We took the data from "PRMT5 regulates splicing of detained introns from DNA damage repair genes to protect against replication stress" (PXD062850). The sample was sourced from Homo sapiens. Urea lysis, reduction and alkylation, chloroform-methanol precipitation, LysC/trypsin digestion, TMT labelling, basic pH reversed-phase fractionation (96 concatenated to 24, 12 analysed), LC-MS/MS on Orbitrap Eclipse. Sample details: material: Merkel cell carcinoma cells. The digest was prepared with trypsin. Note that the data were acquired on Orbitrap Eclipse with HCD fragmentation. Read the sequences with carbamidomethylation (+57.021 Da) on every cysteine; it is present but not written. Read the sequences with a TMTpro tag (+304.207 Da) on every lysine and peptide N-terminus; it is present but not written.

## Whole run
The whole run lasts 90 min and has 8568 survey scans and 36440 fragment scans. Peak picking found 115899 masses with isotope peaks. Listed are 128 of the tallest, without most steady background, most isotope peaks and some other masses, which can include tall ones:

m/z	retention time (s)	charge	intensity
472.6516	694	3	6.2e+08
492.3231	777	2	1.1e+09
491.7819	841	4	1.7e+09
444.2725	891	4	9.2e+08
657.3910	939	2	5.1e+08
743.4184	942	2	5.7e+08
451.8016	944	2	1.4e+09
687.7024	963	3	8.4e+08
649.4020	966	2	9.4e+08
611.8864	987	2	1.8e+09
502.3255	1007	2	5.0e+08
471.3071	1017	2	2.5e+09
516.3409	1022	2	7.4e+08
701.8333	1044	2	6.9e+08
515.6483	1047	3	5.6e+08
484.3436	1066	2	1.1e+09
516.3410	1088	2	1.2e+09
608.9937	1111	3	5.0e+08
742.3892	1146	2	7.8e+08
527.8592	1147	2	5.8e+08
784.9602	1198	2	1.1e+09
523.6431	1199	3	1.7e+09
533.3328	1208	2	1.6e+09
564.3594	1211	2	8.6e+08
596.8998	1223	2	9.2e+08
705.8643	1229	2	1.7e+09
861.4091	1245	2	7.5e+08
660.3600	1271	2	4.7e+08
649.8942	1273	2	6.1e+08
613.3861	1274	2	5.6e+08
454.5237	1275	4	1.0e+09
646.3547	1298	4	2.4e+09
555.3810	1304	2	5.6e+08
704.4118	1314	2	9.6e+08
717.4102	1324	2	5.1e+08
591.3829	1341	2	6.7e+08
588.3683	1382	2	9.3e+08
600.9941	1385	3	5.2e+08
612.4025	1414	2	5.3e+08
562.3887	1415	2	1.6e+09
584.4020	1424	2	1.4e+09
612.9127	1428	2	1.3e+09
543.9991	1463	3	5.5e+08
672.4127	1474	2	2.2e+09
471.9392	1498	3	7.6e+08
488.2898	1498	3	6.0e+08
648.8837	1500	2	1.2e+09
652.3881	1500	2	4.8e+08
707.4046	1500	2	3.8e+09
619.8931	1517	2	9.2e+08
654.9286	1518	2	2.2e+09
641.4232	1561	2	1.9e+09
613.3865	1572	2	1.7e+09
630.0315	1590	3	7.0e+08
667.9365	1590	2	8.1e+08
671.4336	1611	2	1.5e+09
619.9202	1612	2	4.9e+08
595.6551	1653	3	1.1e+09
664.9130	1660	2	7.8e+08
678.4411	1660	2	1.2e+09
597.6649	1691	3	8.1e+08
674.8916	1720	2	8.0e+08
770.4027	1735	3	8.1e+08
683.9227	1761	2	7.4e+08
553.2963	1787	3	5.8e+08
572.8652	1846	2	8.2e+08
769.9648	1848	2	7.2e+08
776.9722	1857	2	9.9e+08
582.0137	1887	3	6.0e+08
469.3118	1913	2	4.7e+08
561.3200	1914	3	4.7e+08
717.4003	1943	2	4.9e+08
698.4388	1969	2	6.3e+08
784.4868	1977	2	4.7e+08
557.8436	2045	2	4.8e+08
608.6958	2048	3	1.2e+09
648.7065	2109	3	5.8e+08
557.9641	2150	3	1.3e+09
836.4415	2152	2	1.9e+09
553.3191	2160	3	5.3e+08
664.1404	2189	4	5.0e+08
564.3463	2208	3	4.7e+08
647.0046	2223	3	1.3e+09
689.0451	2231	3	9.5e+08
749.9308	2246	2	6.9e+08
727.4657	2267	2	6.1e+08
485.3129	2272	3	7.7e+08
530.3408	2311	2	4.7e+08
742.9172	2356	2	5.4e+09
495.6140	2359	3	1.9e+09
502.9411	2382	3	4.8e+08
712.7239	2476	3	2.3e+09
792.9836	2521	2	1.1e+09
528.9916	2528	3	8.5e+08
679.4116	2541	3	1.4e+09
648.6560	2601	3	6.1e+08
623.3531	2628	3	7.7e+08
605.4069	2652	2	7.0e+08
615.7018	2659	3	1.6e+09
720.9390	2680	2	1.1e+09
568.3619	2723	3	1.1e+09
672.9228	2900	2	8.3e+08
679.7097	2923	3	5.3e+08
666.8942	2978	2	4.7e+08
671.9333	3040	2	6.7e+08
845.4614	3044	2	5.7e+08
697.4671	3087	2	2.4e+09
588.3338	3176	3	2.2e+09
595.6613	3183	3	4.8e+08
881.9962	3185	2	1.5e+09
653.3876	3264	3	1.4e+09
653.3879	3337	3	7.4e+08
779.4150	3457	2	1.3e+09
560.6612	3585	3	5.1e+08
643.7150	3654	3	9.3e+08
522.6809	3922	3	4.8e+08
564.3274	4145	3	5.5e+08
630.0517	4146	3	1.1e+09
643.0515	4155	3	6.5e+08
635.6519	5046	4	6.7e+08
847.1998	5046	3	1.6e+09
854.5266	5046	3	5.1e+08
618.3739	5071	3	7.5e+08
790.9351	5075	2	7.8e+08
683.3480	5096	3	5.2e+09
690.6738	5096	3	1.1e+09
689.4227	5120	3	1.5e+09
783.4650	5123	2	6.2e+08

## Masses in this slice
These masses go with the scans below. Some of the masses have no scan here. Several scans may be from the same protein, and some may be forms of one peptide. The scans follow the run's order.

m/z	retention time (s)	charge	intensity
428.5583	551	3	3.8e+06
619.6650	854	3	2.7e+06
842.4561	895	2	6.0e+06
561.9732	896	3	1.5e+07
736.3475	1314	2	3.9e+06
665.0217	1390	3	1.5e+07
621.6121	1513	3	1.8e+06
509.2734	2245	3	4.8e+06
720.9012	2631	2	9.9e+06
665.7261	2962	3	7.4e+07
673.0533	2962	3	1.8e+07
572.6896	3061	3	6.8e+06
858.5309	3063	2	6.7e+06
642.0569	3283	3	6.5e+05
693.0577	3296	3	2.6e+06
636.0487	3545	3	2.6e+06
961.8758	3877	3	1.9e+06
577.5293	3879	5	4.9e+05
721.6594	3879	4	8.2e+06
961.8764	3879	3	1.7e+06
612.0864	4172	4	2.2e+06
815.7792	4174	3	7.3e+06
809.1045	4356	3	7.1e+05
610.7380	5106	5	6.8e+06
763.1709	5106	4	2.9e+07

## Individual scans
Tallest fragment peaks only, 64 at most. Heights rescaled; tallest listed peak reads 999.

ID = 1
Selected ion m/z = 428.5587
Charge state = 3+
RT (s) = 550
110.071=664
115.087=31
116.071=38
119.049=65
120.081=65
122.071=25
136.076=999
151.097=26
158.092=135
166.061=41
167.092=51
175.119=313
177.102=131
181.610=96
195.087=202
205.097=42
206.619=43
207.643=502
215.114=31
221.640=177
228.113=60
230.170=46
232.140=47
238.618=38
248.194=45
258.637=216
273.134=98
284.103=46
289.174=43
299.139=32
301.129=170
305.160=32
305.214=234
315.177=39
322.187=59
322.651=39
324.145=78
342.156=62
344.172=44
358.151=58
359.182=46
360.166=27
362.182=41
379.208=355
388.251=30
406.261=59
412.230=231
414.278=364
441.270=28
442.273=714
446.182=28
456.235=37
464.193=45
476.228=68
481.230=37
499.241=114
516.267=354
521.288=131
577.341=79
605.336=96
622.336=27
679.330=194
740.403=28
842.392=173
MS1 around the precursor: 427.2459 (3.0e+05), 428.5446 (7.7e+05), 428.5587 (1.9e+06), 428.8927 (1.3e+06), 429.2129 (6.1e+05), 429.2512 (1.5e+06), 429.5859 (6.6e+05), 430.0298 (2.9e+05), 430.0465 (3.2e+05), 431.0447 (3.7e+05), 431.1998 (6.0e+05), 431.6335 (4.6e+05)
Assignment: HYYHGFR (confidence 0.99)
Protein: Mitochondrial proton/calcium exchanger protein (LETM1, O95202)
Fragment assignments: imm. H 110.071, imm. F 120.081, imm. Y 136.076, y1-NH3 158.092, internal HG-CO 167.092, y1 175.119, internal GF-CO 177.102, internal HG 195.087, internal GF 205.097, b1++ 221.640, y4++ 258.637, internal YH-CO 273.134, internal YH 301.129, y2-NH3 305.160, whole tag 305.214, y2 322.187, internal HGF 342.156, internal YHG 358.151, y3-NH3 362.182, y3 379.208, a1 414.278, b1 442.273, internal YYH 464.193, y4-NH3 499.241, y4 516.267, a2 577.341, b2 605.336, y5 679.330, a3 740.403, y6 842.392

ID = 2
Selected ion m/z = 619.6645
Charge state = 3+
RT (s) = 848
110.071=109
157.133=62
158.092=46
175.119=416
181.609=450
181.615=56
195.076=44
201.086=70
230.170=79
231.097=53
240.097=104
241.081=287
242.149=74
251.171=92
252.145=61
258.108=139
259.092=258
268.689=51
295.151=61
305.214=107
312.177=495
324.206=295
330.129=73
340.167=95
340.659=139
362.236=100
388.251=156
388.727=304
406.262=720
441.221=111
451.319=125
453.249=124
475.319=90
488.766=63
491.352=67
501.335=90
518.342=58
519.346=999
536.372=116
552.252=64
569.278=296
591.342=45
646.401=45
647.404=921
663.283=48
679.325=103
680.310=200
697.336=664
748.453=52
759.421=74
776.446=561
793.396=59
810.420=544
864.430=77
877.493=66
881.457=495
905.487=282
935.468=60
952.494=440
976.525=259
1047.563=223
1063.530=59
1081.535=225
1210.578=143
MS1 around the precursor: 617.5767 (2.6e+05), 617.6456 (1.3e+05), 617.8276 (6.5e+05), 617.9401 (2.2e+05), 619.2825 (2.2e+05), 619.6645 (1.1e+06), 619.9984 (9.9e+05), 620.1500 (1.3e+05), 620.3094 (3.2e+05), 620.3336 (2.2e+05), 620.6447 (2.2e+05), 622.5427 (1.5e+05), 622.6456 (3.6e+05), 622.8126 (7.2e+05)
Assignment: TLQEEAAIQQEHR (confidence 0.99)
Protein: Mitochondrial proton/calcium exchanger protein (LETM1, O95202)
Fragment assignments: imm. H 110.071, y1-NH3 158.092, y1 175.119, internal EA 201.086, internal EE-CO 231.097, internal QE-H2O 240.097, internal EE-H2O 241.081, internal LQ 242.149, internal QE 258.108, internal EE 259.092, y2-NH3 295.151, whole tag 305.214, y2 312.177, internal EEA 330.129, y5-H2O++ 340.167, y5-NH3++ 340.659, b1 406.262, y3 441.221, a2 491.352, b2-H2O 501.335, b2 519.346, y4-NH3 552.252, y4 569.278, b3 647.404, y5-H2O 679.325, y5-NH3 680.310, y5 697.336, a4 748.453, b4-NH3 759.421, b4 776.446, y6-NH3 793.396, y6 810.420, y7-NH3 864.430, a5 877.493, y7 881.457, b5 905.487, y8-NH3 935.468, y8 952.494, b6 976.525, b7 1047.563, y9-H2O 1063.530, y9 1081.535, y10 1210.578

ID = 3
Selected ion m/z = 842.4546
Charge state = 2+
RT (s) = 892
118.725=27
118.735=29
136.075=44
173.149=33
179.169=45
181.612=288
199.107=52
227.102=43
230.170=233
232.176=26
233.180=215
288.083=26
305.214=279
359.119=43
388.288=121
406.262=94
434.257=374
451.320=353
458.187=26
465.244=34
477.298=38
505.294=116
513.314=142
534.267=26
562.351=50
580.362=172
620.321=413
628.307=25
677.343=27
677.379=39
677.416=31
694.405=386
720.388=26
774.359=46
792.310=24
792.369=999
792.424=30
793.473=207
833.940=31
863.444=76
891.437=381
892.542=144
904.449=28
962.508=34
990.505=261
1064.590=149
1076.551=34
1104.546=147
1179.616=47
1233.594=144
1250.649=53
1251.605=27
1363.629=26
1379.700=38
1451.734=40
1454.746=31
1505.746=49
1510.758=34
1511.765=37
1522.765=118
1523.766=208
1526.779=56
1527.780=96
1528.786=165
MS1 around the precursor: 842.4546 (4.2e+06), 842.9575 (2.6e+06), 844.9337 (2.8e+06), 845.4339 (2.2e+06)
Assignment: EADGDVVNEK (confidence 0.99)
Protein: Arginine/serine-rich protein PNISR (PNISR, Q8TF01)
Fragment assignments: internal DGD 288.083, whole tag 305.214, internal ADGD 359.119, a1 406.262, b1 434.257, y1 451.320, a2 477.298, b2 505.294, y2-H2O 562.351, y2 580.362, b3 620.321, b4 677.343, y3-NH3 677.379, y3 694.405, b5-H2O 774.359, b5 792.369, y4 793.473, prec-NH3++ 833.940, a6 863.444, b6 891.437, y5 892.542, a7 962.508, b7 990.505, y7 1064.590, a8 1076.551, b8 1104.546, y8 1179.616, b9 1233.594, y9 1250.649

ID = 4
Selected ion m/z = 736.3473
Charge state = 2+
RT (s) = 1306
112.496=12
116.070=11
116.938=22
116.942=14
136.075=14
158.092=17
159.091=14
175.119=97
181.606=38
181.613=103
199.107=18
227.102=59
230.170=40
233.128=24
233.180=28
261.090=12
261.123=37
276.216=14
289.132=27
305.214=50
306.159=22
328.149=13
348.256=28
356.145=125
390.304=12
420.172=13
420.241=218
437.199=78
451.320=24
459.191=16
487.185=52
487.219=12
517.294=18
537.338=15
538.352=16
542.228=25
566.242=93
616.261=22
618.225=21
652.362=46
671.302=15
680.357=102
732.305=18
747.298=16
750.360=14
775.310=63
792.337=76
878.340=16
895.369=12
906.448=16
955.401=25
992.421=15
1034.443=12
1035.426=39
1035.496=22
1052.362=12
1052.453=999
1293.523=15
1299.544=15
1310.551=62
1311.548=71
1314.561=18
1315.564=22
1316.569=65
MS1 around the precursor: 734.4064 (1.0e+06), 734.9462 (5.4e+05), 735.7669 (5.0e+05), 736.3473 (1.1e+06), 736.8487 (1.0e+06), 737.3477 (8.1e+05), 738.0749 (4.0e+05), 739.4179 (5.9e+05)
Assignment: DPYPEEMMR (confidence 0.99)
Protein: Tight junction protein 1 (TJP1, Q07157)
Fragment assignments: imm. Y 136.075, y1-NH3 158.092, y1 175.119, internal PE-CO 199.107, internal PE 227.102, internal PY-CO 233.128, internal EM 261.090, internal PY 261.123, y2-NH3 289.132, whole tag 305.214, y2 306.159, internal PEE 356.145, y3-NH3 420.172, b1 420.241, y3 437.199, internal PEEM 487.185, internal PYPE 487.219, b2 517.294, y4 566.242, internal PYPEE 616.261, internal PEEMM 618.225, a3 652.362, b3 680.357, internal PYPEEM 747.298, y6-NH3 775.310, y6 792.337, b5 906.448, y7 955.401, y8-H2O 1034.443, y8-NH3 1035.426, b6 1035.496, y8 1052.453

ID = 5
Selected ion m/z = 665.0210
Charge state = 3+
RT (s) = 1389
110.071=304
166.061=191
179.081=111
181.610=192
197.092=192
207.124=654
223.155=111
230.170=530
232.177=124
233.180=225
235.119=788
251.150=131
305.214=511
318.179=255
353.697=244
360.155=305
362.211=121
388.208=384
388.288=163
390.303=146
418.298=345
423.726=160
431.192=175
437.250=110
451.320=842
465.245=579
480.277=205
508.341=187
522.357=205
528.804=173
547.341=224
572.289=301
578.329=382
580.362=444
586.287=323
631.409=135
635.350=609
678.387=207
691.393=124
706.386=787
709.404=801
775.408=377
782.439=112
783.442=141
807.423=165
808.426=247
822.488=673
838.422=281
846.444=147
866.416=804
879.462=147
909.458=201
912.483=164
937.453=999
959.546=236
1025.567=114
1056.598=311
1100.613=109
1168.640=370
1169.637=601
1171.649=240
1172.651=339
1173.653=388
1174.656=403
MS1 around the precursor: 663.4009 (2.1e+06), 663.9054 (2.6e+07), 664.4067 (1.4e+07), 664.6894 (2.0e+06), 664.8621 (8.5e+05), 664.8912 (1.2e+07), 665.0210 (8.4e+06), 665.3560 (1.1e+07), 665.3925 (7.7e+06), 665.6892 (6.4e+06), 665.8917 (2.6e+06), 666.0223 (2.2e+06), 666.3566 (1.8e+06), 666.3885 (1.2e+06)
Assignment: CLGACAPHLEEK (confidence 0.99)
Protein: Xylulose kinase (XYLB, O75191)
Fragment assignments: imm. H 110.071, internal PH-CO 207.124, internal HL-CO 223.155, internal PH 235.119, internal HL 251.150, whole tag 305.214, a1 437.250, y1 451.320, b1 465.245, y5++ 480.277, y6++ 528.804, b2 578.329, y2 580.362, b8++ 586.287, b3 635.350, y3-H2O 691.393, b4 706.386, y3 709.404, y4 822.488, a5 838.422, b5 866.416, a6 909.458, b6 937.453, y5 959.546, y6 1056.598

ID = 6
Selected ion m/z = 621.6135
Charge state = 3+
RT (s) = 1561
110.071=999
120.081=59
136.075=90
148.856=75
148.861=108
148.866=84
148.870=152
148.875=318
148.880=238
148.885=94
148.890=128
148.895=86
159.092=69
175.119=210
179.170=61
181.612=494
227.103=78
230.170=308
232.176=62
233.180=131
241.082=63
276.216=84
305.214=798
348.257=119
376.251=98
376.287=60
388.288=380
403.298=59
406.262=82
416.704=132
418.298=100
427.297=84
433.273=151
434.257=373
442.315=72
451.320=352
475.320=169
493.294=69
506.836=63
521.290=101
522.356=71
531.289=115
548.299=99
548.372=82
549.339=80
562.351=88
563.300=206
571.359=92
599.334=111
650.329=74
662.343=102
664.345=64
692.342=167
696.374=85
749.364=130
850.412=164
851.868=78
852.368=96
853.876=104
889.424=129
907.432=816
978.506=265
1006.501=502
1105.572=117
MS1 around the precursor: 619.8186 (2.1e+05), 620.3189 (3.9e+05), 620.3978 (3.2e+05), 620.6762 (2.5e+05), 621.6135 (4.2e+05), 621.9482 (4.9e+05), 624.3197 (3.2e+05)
Assignment: unknown

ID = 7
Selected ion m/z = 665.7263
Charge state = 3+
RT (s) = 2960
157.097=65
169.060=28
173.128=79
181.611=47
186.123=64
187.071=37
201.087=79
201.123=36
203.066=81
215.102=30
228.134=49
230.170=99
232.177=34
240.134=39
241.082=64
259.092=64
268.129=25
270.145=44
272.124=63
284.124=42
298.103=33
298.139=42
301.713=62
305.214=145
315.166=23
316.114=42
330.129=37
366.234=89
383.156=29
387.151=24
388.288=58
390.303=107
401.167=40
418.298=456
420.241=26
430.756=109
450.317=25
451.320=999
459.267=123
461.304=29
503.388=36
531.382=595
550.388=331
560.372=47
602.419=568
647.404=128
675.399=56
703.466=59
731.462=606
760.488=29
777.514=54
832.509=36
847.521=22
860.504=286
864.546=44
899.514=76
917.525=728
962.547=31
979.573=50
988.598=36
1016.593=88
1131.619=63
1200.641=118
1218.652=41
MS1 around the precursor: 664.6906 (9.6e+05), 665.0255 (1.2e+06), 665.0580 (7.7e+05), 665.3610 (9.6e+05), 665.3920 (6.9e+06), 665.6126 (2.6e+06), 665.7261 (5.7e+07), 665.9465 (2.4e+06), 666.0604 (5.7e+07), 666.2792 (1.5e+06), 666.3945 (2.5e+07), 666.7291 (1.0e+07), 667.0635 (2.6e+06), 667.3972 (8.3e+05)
Assignment: LIAEEGVDSLNVK (confidence 0.99)
Protein: Mitochondrial proton/calcium exchanger protein (LETM1, O95202)
Fragment assignments: internal GV 157.097, internal EG-H2O 169.060, internal SL-CO 173.128, internal EG 187.071, internal AE 201.087, internal SL 201.123, internal DS 203.066, internal VD 215.102, internal LN 228.134, internal EE-H2O 241.082, internal EE 259.092, internal GVD 272.124, internal EEG-H2O 298.103, whole tag 305.214, internal SLN 315.166, internal EEG 316.114, internal AEE 330.129, internal AEEG 387.151, a1 390.303, internal EGVD 401.167, b1 418.298, y1 451.320, a2 503.388, b2 531.382, y2 550.388, b3 602.419, y3-NH3 647.404, a4 703.466, b4 731.462, y4-NH3 760.488, y4 777.514, a5 832.509, y5-NH3 847.521, b5 860.504, y5 864.546, b6-H2O 899.514, b6 917.525, y6-NH3 962.547, y6 979.573, a7 988.598, b7 1016.593, b8 1131.619, b9-H2O 1200.641, b9 1218.652

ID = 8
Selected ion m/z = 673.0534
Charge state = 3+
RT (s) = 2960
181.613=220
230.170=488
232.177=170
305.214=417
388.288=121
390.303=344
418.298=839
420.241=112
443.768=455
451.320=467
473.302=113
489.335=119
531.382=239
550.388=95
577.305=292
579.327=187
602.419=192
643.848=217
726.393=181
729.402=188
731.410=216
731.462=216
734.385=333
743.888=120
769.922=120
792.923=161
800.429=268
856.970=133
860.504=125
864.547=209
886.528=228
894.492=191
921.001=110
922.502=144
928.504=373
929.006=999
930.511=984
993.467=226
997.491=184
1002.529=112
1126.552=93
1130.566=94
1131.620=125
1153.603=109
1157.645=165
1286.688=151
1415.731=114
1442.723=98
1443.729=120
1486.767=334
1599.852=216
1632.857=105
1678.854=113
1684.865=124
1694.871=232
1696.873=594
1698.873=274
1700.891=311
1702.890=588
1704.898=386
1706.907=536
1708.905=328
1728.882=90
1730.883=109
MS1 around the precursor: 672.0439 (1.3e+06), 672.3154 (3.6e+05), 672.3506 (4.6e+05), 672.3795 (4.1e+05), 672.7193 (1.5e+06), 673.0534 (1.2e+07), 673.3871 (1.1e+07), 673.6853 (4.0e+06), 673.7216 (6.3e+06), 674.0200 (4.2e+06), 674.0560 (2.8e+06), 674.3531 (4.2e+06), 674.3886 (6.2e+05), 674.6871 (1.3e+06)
Against scan 7, the neutral mass is about 21.98 Da heavier. Recurring here: scan 7's b1, b2, b3, b4, b5, y1, y2 and y5. Moved by the same mass: scan 7's b8 to 1153.603.
Assignment: LIAEEGVDSLNVK and a sodium ion in place of a proton (+21.982 Da), position not fixed by the fragments (confidence 0.90)
Protein: Mitochondrial proton/calcium exchanger protein (LETM1, O95202)
Fragment assignments: whole tag 305.214, a1 390.303, b1 418.298, y1 451.320, b2 531.382, y2 550.388, y8++ 579.327, b3 602.419, y9++ 643.848, b4 731.462, y11++ 743.888, y12++ 800.429, b5 860.504, y5 864.547, b8 1153.603, y8 1157.645, y9 1286.688, y10 1415.731, y11 1486.767, y12 1599.852

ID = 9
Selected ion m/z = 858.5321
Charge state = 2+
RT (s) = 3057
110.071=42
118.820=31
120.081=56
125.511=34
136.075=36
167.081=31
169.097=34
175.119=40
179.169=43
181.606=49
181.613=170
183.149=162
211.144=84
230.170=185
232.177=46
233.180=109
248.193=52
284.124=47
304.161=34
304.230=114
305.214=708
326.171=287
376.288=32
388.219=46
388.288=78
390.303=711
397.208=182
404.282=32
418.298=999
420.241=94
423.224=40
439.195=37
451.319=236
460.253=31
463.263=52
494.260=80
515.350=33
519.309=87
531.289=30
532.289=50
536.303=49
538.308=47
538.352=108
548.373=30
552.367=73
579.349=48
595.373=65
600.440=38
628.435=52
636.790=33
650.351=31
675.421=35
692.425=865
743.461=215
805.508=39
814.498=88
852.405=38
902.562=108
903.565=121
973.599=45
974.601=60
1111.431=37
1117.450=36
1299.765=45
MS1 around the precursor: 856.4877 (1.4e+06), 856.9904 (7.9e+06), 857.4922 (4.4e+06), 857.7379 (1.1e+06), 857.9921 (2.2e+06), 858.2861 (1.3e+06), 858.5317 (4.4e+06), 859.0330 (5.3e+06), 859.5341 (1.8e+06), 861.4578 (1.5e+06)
Assignment: LPLDAPLPGSK (confidence 0.99)
Protein: TBC1 domain family member 10A (TBC1D10A, Q9BXI6)
Fragment assignments: internal AP 169.097, internal PL-CO 183.149, internal PL 211.144, internal DAP 284.124, whole tag 305.214, internal PLD 326.171, a1 390.303, internal PLDA 397.208, b1 418.298, y1 451.319, internal PLDAP 494.260, b2 515.350, y8-NH3++ 536.303, y2 538.352, y3 595.373, a3 600.440, b3 628.435, y4 692.425, b4 743.461, y5 805.508, b5 814.498, y6 902.562, y6 iso1 903.565, y7 973.599

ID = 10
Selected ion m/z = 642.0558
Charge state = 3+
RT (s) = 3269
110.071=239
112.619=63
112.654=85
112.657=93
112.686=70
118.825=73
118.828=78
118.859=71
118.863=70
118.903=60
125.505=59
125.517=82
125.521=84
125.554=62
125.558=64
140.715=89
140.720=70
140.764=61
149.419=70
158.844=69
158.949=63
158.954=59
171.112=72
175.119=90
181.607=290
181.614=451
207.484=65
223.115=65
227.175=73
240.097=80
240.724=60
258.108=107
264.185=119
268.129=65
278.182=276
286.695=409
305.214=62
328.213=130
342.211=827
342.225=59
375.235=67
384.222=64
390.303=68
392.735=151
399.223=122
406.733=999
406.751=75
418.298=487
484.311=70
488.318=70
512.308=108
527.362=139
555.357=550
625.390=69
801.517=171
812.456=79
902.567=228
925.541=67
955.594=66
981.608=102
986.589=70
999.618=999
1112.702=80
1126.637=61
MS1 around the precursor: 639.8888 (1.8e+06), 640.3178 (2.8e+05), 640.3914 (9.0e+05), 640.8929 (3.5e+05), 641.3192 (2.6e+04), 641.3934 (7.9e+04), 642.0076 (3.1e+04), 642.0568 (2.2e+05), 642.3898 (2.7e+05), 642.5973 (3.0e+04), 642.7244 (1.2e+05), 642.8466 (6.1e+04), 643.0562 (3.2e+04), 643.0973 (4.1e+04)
Assignment: LHQEIPTSLLILSR (confidence 0.99)
Protein: Mitochondrial proton/calcium exchanger protein (LETM1, O95202)
Fragment assignments: imm. H 110.071, y1 175.119, internal LL 227.175, internal QE-H2O 240.097, internal QE 258.108, b2++ 278.182, whole tag 305.214, b3++ 342.211, y3 375.235, a1 390.303, internal IPTS 399.223, b4++ 406.733, b1 418.298, y4 488.318, internal PTSLL 512.308, a2 527.362, b2 555.357, internal PTSLLI 625.390, y7 801.517, b4 812.456, y8 902.567, b5 925.541, y9-H2O 981.608, y9 999.618, y10 1112.702

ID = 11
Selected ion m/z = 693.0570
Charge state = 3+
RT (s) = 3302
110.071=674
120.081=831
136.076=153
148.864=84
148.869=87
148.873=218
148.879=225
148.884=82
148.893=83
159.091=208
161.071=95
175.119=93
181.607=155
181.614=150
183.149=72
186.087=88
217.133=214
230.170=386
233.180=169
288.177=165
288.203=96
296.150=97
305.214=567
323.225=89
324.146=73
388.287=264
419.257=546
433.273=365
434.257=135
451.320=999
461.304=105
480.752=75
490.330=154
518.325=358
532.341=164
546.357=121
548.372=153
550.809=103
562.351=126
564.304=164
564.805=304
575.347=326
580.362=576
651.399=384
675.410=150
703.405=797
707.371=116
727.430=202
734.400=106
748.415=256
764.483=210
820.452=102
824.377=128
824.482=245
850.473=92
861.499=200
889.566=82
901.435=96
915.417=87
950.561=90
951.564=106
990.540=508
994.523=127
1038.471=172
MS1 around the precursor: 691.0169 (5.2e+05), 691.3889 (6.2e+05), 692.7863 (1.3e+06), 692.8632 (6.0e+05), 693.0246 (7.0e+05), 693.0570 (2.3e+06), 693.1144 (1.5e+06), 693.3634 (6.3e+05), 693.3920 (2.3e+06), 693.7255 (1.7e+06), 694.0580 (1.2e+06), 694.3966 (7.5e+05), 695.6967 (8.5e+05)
Assignment: QVSELEHWIAEK (confidence 0.99)
Protein: Spectrin beta chain, non-erythrocytic 4 (SPTBN4, Q9H254)
Fragment assignments: imm. H 110.071, imm. W 159.091, whole tag 305.214, b1 433.273, y1 451.320, b2 532.341, y2-H2O 562.351, b7++ 564.304, y2 580.362, y3 651.399, b4 748.415, y4 764.483, b5 861.499, y5 950.561, y5 iso1 951.564, b6 990.540

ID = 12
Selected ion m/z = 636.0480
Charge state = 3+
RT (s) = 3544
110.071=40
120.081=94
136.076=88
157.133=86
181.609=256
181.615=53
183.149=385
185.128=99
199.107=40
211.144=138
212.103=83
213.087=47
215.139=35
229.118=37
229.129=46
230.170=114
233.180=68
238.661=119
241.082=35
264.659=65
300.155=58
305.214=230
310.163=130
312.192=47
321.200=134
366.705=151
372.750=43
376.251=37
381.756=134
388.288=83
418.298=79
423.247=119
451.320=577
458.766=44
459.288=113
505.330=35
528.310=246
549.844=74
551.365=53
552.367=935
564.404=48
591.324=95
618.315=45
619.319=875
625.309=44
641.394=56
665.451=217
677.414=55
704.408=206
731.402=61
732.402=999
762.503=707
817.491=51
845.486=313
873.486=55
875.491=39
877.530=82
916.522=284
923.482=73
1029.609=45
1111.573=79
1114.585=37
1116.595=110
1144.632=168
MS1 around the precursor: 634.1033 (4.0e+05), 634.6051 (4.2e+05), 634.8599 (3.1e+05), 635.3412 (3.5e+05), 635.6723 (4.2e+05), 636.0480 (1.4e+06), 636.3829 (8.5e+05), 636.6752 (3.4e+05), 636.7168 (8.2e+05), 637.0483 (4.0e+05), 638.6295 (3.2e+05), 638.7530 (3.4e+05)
Assignment: PGCIIALDPITK (confidence 0.99)
Protein: DmX-like protein 1 (DMXL1, Q9Y485)
Fragment assignments: internal IA-CO 157.133, internal PI-CO 183.149, internal IA 185.128, internal PI 211.144, internal DP 213.087, internal IT 215.139, internal LD 229.118, internal ALD 300.155, whole tag 305.214, internal PIT 312.192, y4-H2O++ 372.750, y4++ 381.756, y1 451.320, b2 459.288, y2 552.367, a3 591.324, b3 619.319, y3 665.451, a4 704.408, b4 732.402, y4 762.503, a5 817.491, b5 845.486, y5 877.530, b6 916.522, b7 1029.609, b8 1144.632

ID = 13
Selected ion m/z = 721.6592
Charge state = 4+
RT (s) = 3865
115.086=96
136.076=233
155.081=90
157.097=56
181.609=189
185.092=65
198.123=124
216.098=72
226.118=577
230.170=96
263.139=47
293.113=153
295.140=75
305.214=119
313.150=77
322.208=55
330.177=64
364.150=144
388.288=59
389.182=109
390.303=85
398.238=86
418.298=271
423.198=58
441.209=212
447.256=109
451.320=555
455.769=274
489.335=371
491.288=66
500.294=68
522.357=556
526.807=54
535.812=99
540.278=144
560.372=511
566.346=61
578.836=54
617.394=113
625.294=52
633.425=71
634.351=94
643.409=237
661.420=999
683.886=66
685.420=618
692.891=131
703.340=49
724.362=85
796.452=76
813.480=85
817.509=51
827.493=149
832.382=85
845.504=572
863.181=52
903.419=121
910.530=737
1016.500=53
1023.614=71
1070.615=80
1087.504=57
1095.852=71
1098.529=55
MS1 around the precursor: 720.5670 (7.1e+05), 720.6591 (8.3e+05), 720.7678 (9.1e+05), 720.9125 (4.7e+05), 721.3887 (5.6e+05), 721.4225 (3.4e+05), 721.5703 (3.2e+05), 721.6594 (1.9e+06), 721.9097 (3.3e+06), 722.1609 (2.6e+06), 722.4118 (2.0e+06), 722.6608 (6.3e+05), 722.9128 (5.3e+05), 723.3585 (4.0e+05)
Assignment: LAATPSPGASQVYEALLPQYAK (confidence 0.99)
Protein: Xylulose kinase (XYLB, O75191)
Fragment assignments: imm. Y 136.076, internal PG 155.081, internal PS-CO 157.097, internal PS 185.092, internal PQ-CO 198.123, internal SQ 216.098, internal PQ 226.118, internal VY 263.139, internal YE 293.113, whole tag 305.214, internal SPGA 313.150, internal YEA 364.150, internal PQY 389.182, a1 390.303, b1 418.298, internal PGASQ 441.209, y5-NH3++ 447.256, y1 451.320, y5++ 455.769, b2 489.335, y2 522.357, internal PGASQV 540.278, b3 560.372, a4 633.425, b4-H2O 643.409, b4 661.420, y3 685.420, y4-NH3 796.452, y4 813.480, a6 817.509, b6-H2O 827.493, b6 845.504, y5 910.530, y6 1023.614, b9 1070.615

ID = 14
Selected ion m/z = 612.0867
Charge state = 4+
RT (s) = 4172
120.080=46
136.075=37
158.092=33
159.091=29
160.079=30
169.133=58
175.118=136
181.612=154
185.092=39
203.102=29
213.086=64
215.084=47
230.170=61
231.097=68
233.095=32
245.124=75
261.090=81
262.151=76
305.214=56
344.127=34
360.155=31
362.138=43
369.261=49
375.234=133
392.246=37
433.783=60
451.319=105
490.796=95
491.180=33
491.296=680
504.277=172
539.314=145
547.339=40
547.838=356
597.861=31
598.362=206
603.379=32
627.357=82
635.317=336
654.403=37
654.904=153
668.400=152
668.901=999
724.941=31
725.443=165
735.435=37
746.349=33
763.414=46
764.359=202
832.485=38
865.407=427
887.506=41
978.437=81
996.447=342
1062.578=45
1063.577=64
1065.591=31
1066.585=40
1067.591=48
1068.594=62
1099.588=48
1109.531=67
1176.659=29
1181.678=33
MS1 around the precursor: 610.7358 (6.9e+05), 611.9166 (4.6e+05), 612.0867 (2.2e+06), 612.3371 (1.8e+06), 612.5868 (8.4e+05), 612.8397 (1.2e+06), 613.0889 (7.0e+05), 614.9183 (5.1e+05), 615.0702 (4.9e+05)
Assignment: KEDLELIMTEMEISR (confidence 0.99)
Protein: Huntingtin-interacting protein K (HYPK, Q9NX55)
Fragment assignments: y1-NH3 158.092, y1 175.118, internal TE-CO 203.102, internal TE-H2O 213.086, internal MT-H2O 215.084, internal TE 231.097, internal MT 233.095, y2-NH3 245.124, internal EM 261.090, y2 262.151, whole tag 305.214, internal MTE-H2O 344.127, internal MTE 362.138, b1++ 369.261, y3 375.234, b2++ 433.783, internal TEME 491.180, b3++ 491.296, y4 504.277, b4++ 547.838, y5 635.317, b6++ 668.901, b7++ 725.443, y6-H2O 746.349, y6 764.359, b9-H2O++ 832.485, y7 865.407, y8-H2O 978.437, y8 996.447, y9 1109.531

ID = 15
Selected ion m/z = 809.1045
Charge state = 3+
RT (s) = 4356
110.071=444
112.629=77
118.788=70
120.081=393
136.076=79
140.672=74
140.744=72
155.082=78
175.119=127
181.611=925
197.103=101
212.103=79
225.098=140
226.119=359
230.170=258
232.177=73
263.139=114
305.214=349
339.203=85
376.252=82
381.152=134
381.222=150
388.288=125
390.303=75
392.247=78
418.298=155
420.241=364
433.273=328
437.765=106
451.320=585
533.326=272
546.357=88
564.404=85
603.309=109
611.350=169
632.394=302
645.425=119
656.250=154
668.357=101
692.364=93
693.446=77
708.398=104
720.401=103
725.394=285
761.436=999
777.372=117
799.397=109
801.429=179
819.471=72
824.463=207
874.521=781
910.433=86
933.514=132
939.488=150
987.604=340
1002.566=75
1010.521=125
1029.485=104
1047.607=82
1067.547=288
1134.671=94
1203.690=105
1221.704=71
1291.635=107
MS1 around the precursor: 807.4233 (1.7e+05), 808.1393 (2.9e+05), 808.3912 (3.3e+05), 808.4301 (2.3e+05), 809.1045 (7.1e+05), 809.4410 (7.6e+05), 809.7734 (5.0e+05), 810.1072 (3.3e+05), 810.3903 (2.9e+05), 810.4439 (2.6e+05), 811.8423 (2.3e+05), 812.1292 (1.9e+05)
Assignment: DIVELLFSHGADVNCK (confidence 0.99)
Protein: Ankyrin repeat domain-containing protein 50 (ANKRD50, Q9ULJ7)
Fragment assignments: imm. H 110.071, imm. F 120.081, internal SH-CO 197.103, internal SH 225.098, whole tag 305.214, internal HGAD 381.152, a1 392.247, b1 420.241, y1 451.320, b2 533.326, y2 611.350, b3 632.394, b10++ 708.398, y3 725.394, b4 761.436, b12++ 801.429, y4 824.463, b5 874.521, y5 939.488, b6 987.604, y6 1010.521, y7 1067.547, b7 1134.671, b8-H2O 1203.690, b8 1221.704, y9 1291.635

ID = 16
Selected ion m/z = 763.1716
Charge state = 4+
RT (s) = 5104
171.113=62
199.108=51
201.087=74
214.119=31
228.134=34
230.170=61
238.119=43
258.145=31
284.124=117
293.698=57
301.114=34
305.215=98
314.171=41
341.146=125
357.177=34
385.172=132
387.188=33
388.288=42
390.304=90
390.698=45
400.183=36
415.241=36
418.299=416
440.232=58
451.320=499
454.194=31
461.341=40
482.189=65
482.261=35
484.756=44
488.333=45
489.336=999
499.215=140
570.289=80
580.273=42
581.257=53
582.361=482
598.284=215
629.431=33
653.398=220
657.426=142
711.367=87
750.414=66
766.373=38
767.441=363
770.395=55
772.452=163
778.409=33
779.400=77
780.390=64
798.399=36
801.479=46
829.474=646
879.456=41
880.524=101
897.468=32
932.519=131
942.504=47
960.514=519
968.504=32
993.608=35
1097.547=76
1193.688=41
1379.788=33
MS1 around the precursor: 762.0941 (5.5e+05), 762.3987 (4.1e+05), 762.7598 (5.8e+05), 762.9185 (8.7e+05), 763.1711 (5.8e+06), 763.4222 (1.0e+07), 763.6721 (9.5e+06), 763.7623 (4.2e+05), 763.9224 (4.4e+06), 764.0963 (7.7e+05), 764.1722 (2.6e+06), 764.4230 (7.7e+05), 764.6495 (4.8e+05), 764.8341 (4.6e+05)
Assignment: LAPAN(deam)GMPTGENVISVAELINAMK (confidence 0.99)
Protein: Mitochondrial proton/calcium exchanger protein (LETM1, O95202)
Fragment assignments: internal VA 171.113, internal PT 199.108, internal AE 201.087, internal NV 214.119, internal IN 228.134, internal SVA 258.145, internal PAN(deam) 284.124, internal GEN 301.114, whole tag 305.215, internal AEL 314.171, internal PAN(deam)G 341.146, internal PTGE 385.172, internal SVAE 387.188, a1 390.304, internal GENV 400.183, b1 418.299, y1 451.320, a2 461.341, b2 489.336, internal PTGEN 499.215, y2 582.361, internal PTGENV 598.284, a4 629.431, y3 653.398, b4 657.426, y4-NH3 750.414, y4 767.441, b5 772.452, a6 801.479, b6 829.474, y5 880.524, a7 932.519, b7-H2O 942.504, b7 960.514, y6 993.608, y8 1193.688, y10 1379.788

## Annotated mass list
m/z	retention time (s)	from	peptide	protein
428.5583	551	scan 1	HYYHGFR	LETM1
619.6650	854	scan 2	TLQEEAAIQQEHR	LETM1
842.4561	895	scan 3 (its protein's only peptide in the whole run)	EADGDVVNEK	PNISR (rests on one peptide)
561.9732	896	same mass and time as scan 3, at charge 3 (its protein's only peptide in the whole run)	EADGDVVNEK	PNISR (rests on one peptide)
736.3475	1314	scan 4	DPYPEEMMR	TJP1
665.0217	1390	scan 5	CLGACAPHLEEK	XYLB
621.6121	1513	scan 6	no label	-
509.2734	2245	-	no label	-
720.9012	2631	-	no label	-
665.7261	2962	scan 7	LIAEEGVDSLNVK	LETM1
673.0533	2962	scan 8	LIAEEGVDSLNVK with a sodium ion in place of a proton (+21.982 Da); the site is not settled	LETM1
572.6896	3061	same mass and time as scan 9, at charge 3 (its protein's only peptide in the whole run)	LPLDAPLPGSK	TBC1D10A (rests on one peptide)
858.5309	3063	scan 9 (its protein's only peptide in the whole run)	LPLDAPLPGSK	TBC1D10A (rests on one peptide)
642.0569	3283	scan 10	LHQEIPTSLLILSR	LETM1
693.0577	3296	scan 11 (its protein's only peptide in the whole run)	QVSELEHWIAEK	SPTBN4 (rests on one peptide)
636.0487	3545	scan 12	PGCIIALDPITK	DMXL1
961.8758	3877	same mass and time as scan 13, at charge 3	LAATPSPGASQVYEALLPQYAK	XYLB
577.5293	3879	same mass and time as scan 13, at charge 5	LAATPSPGASQVYEALLPQYAK	XYLB
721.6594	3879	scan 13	LAATPSPGASQVYEALLPQYAK	XYLB
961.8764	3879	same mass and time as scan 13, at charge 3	LAATPSPGASQVYEALLPQYAK	XYLB
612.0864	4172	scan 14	KEDLELIMTEMEISR	HYPK
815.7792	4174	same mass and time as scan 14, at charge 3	KEDLELIMTEMEISR	HYPK
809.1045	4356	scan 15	DIVELLFSHGADVNCK	ANKRD50
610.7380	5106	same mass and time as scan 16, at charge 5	LAPAN(deam)GMPTGENVISVAELINAMK	LETM1
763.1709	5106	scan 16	LAPAN(deam)GMPTGENVISVAELINAMK	LETM1

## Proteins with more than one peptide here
- Scans 1, 2, 7, 8, 10 and 16: 5 peptides of Mitochondrial proton/calcium exchanger protein (LETM1, O95202). These scans cover residues 163-169, 361-373, 406-419, 469-481 and 635-658 of its 739 residues.
- Scans 5 and 13: 2 peptides of Xylulose kinase (XYLB, O75191). These scans cover residues 233-244 and 501-522 of its 536 residues.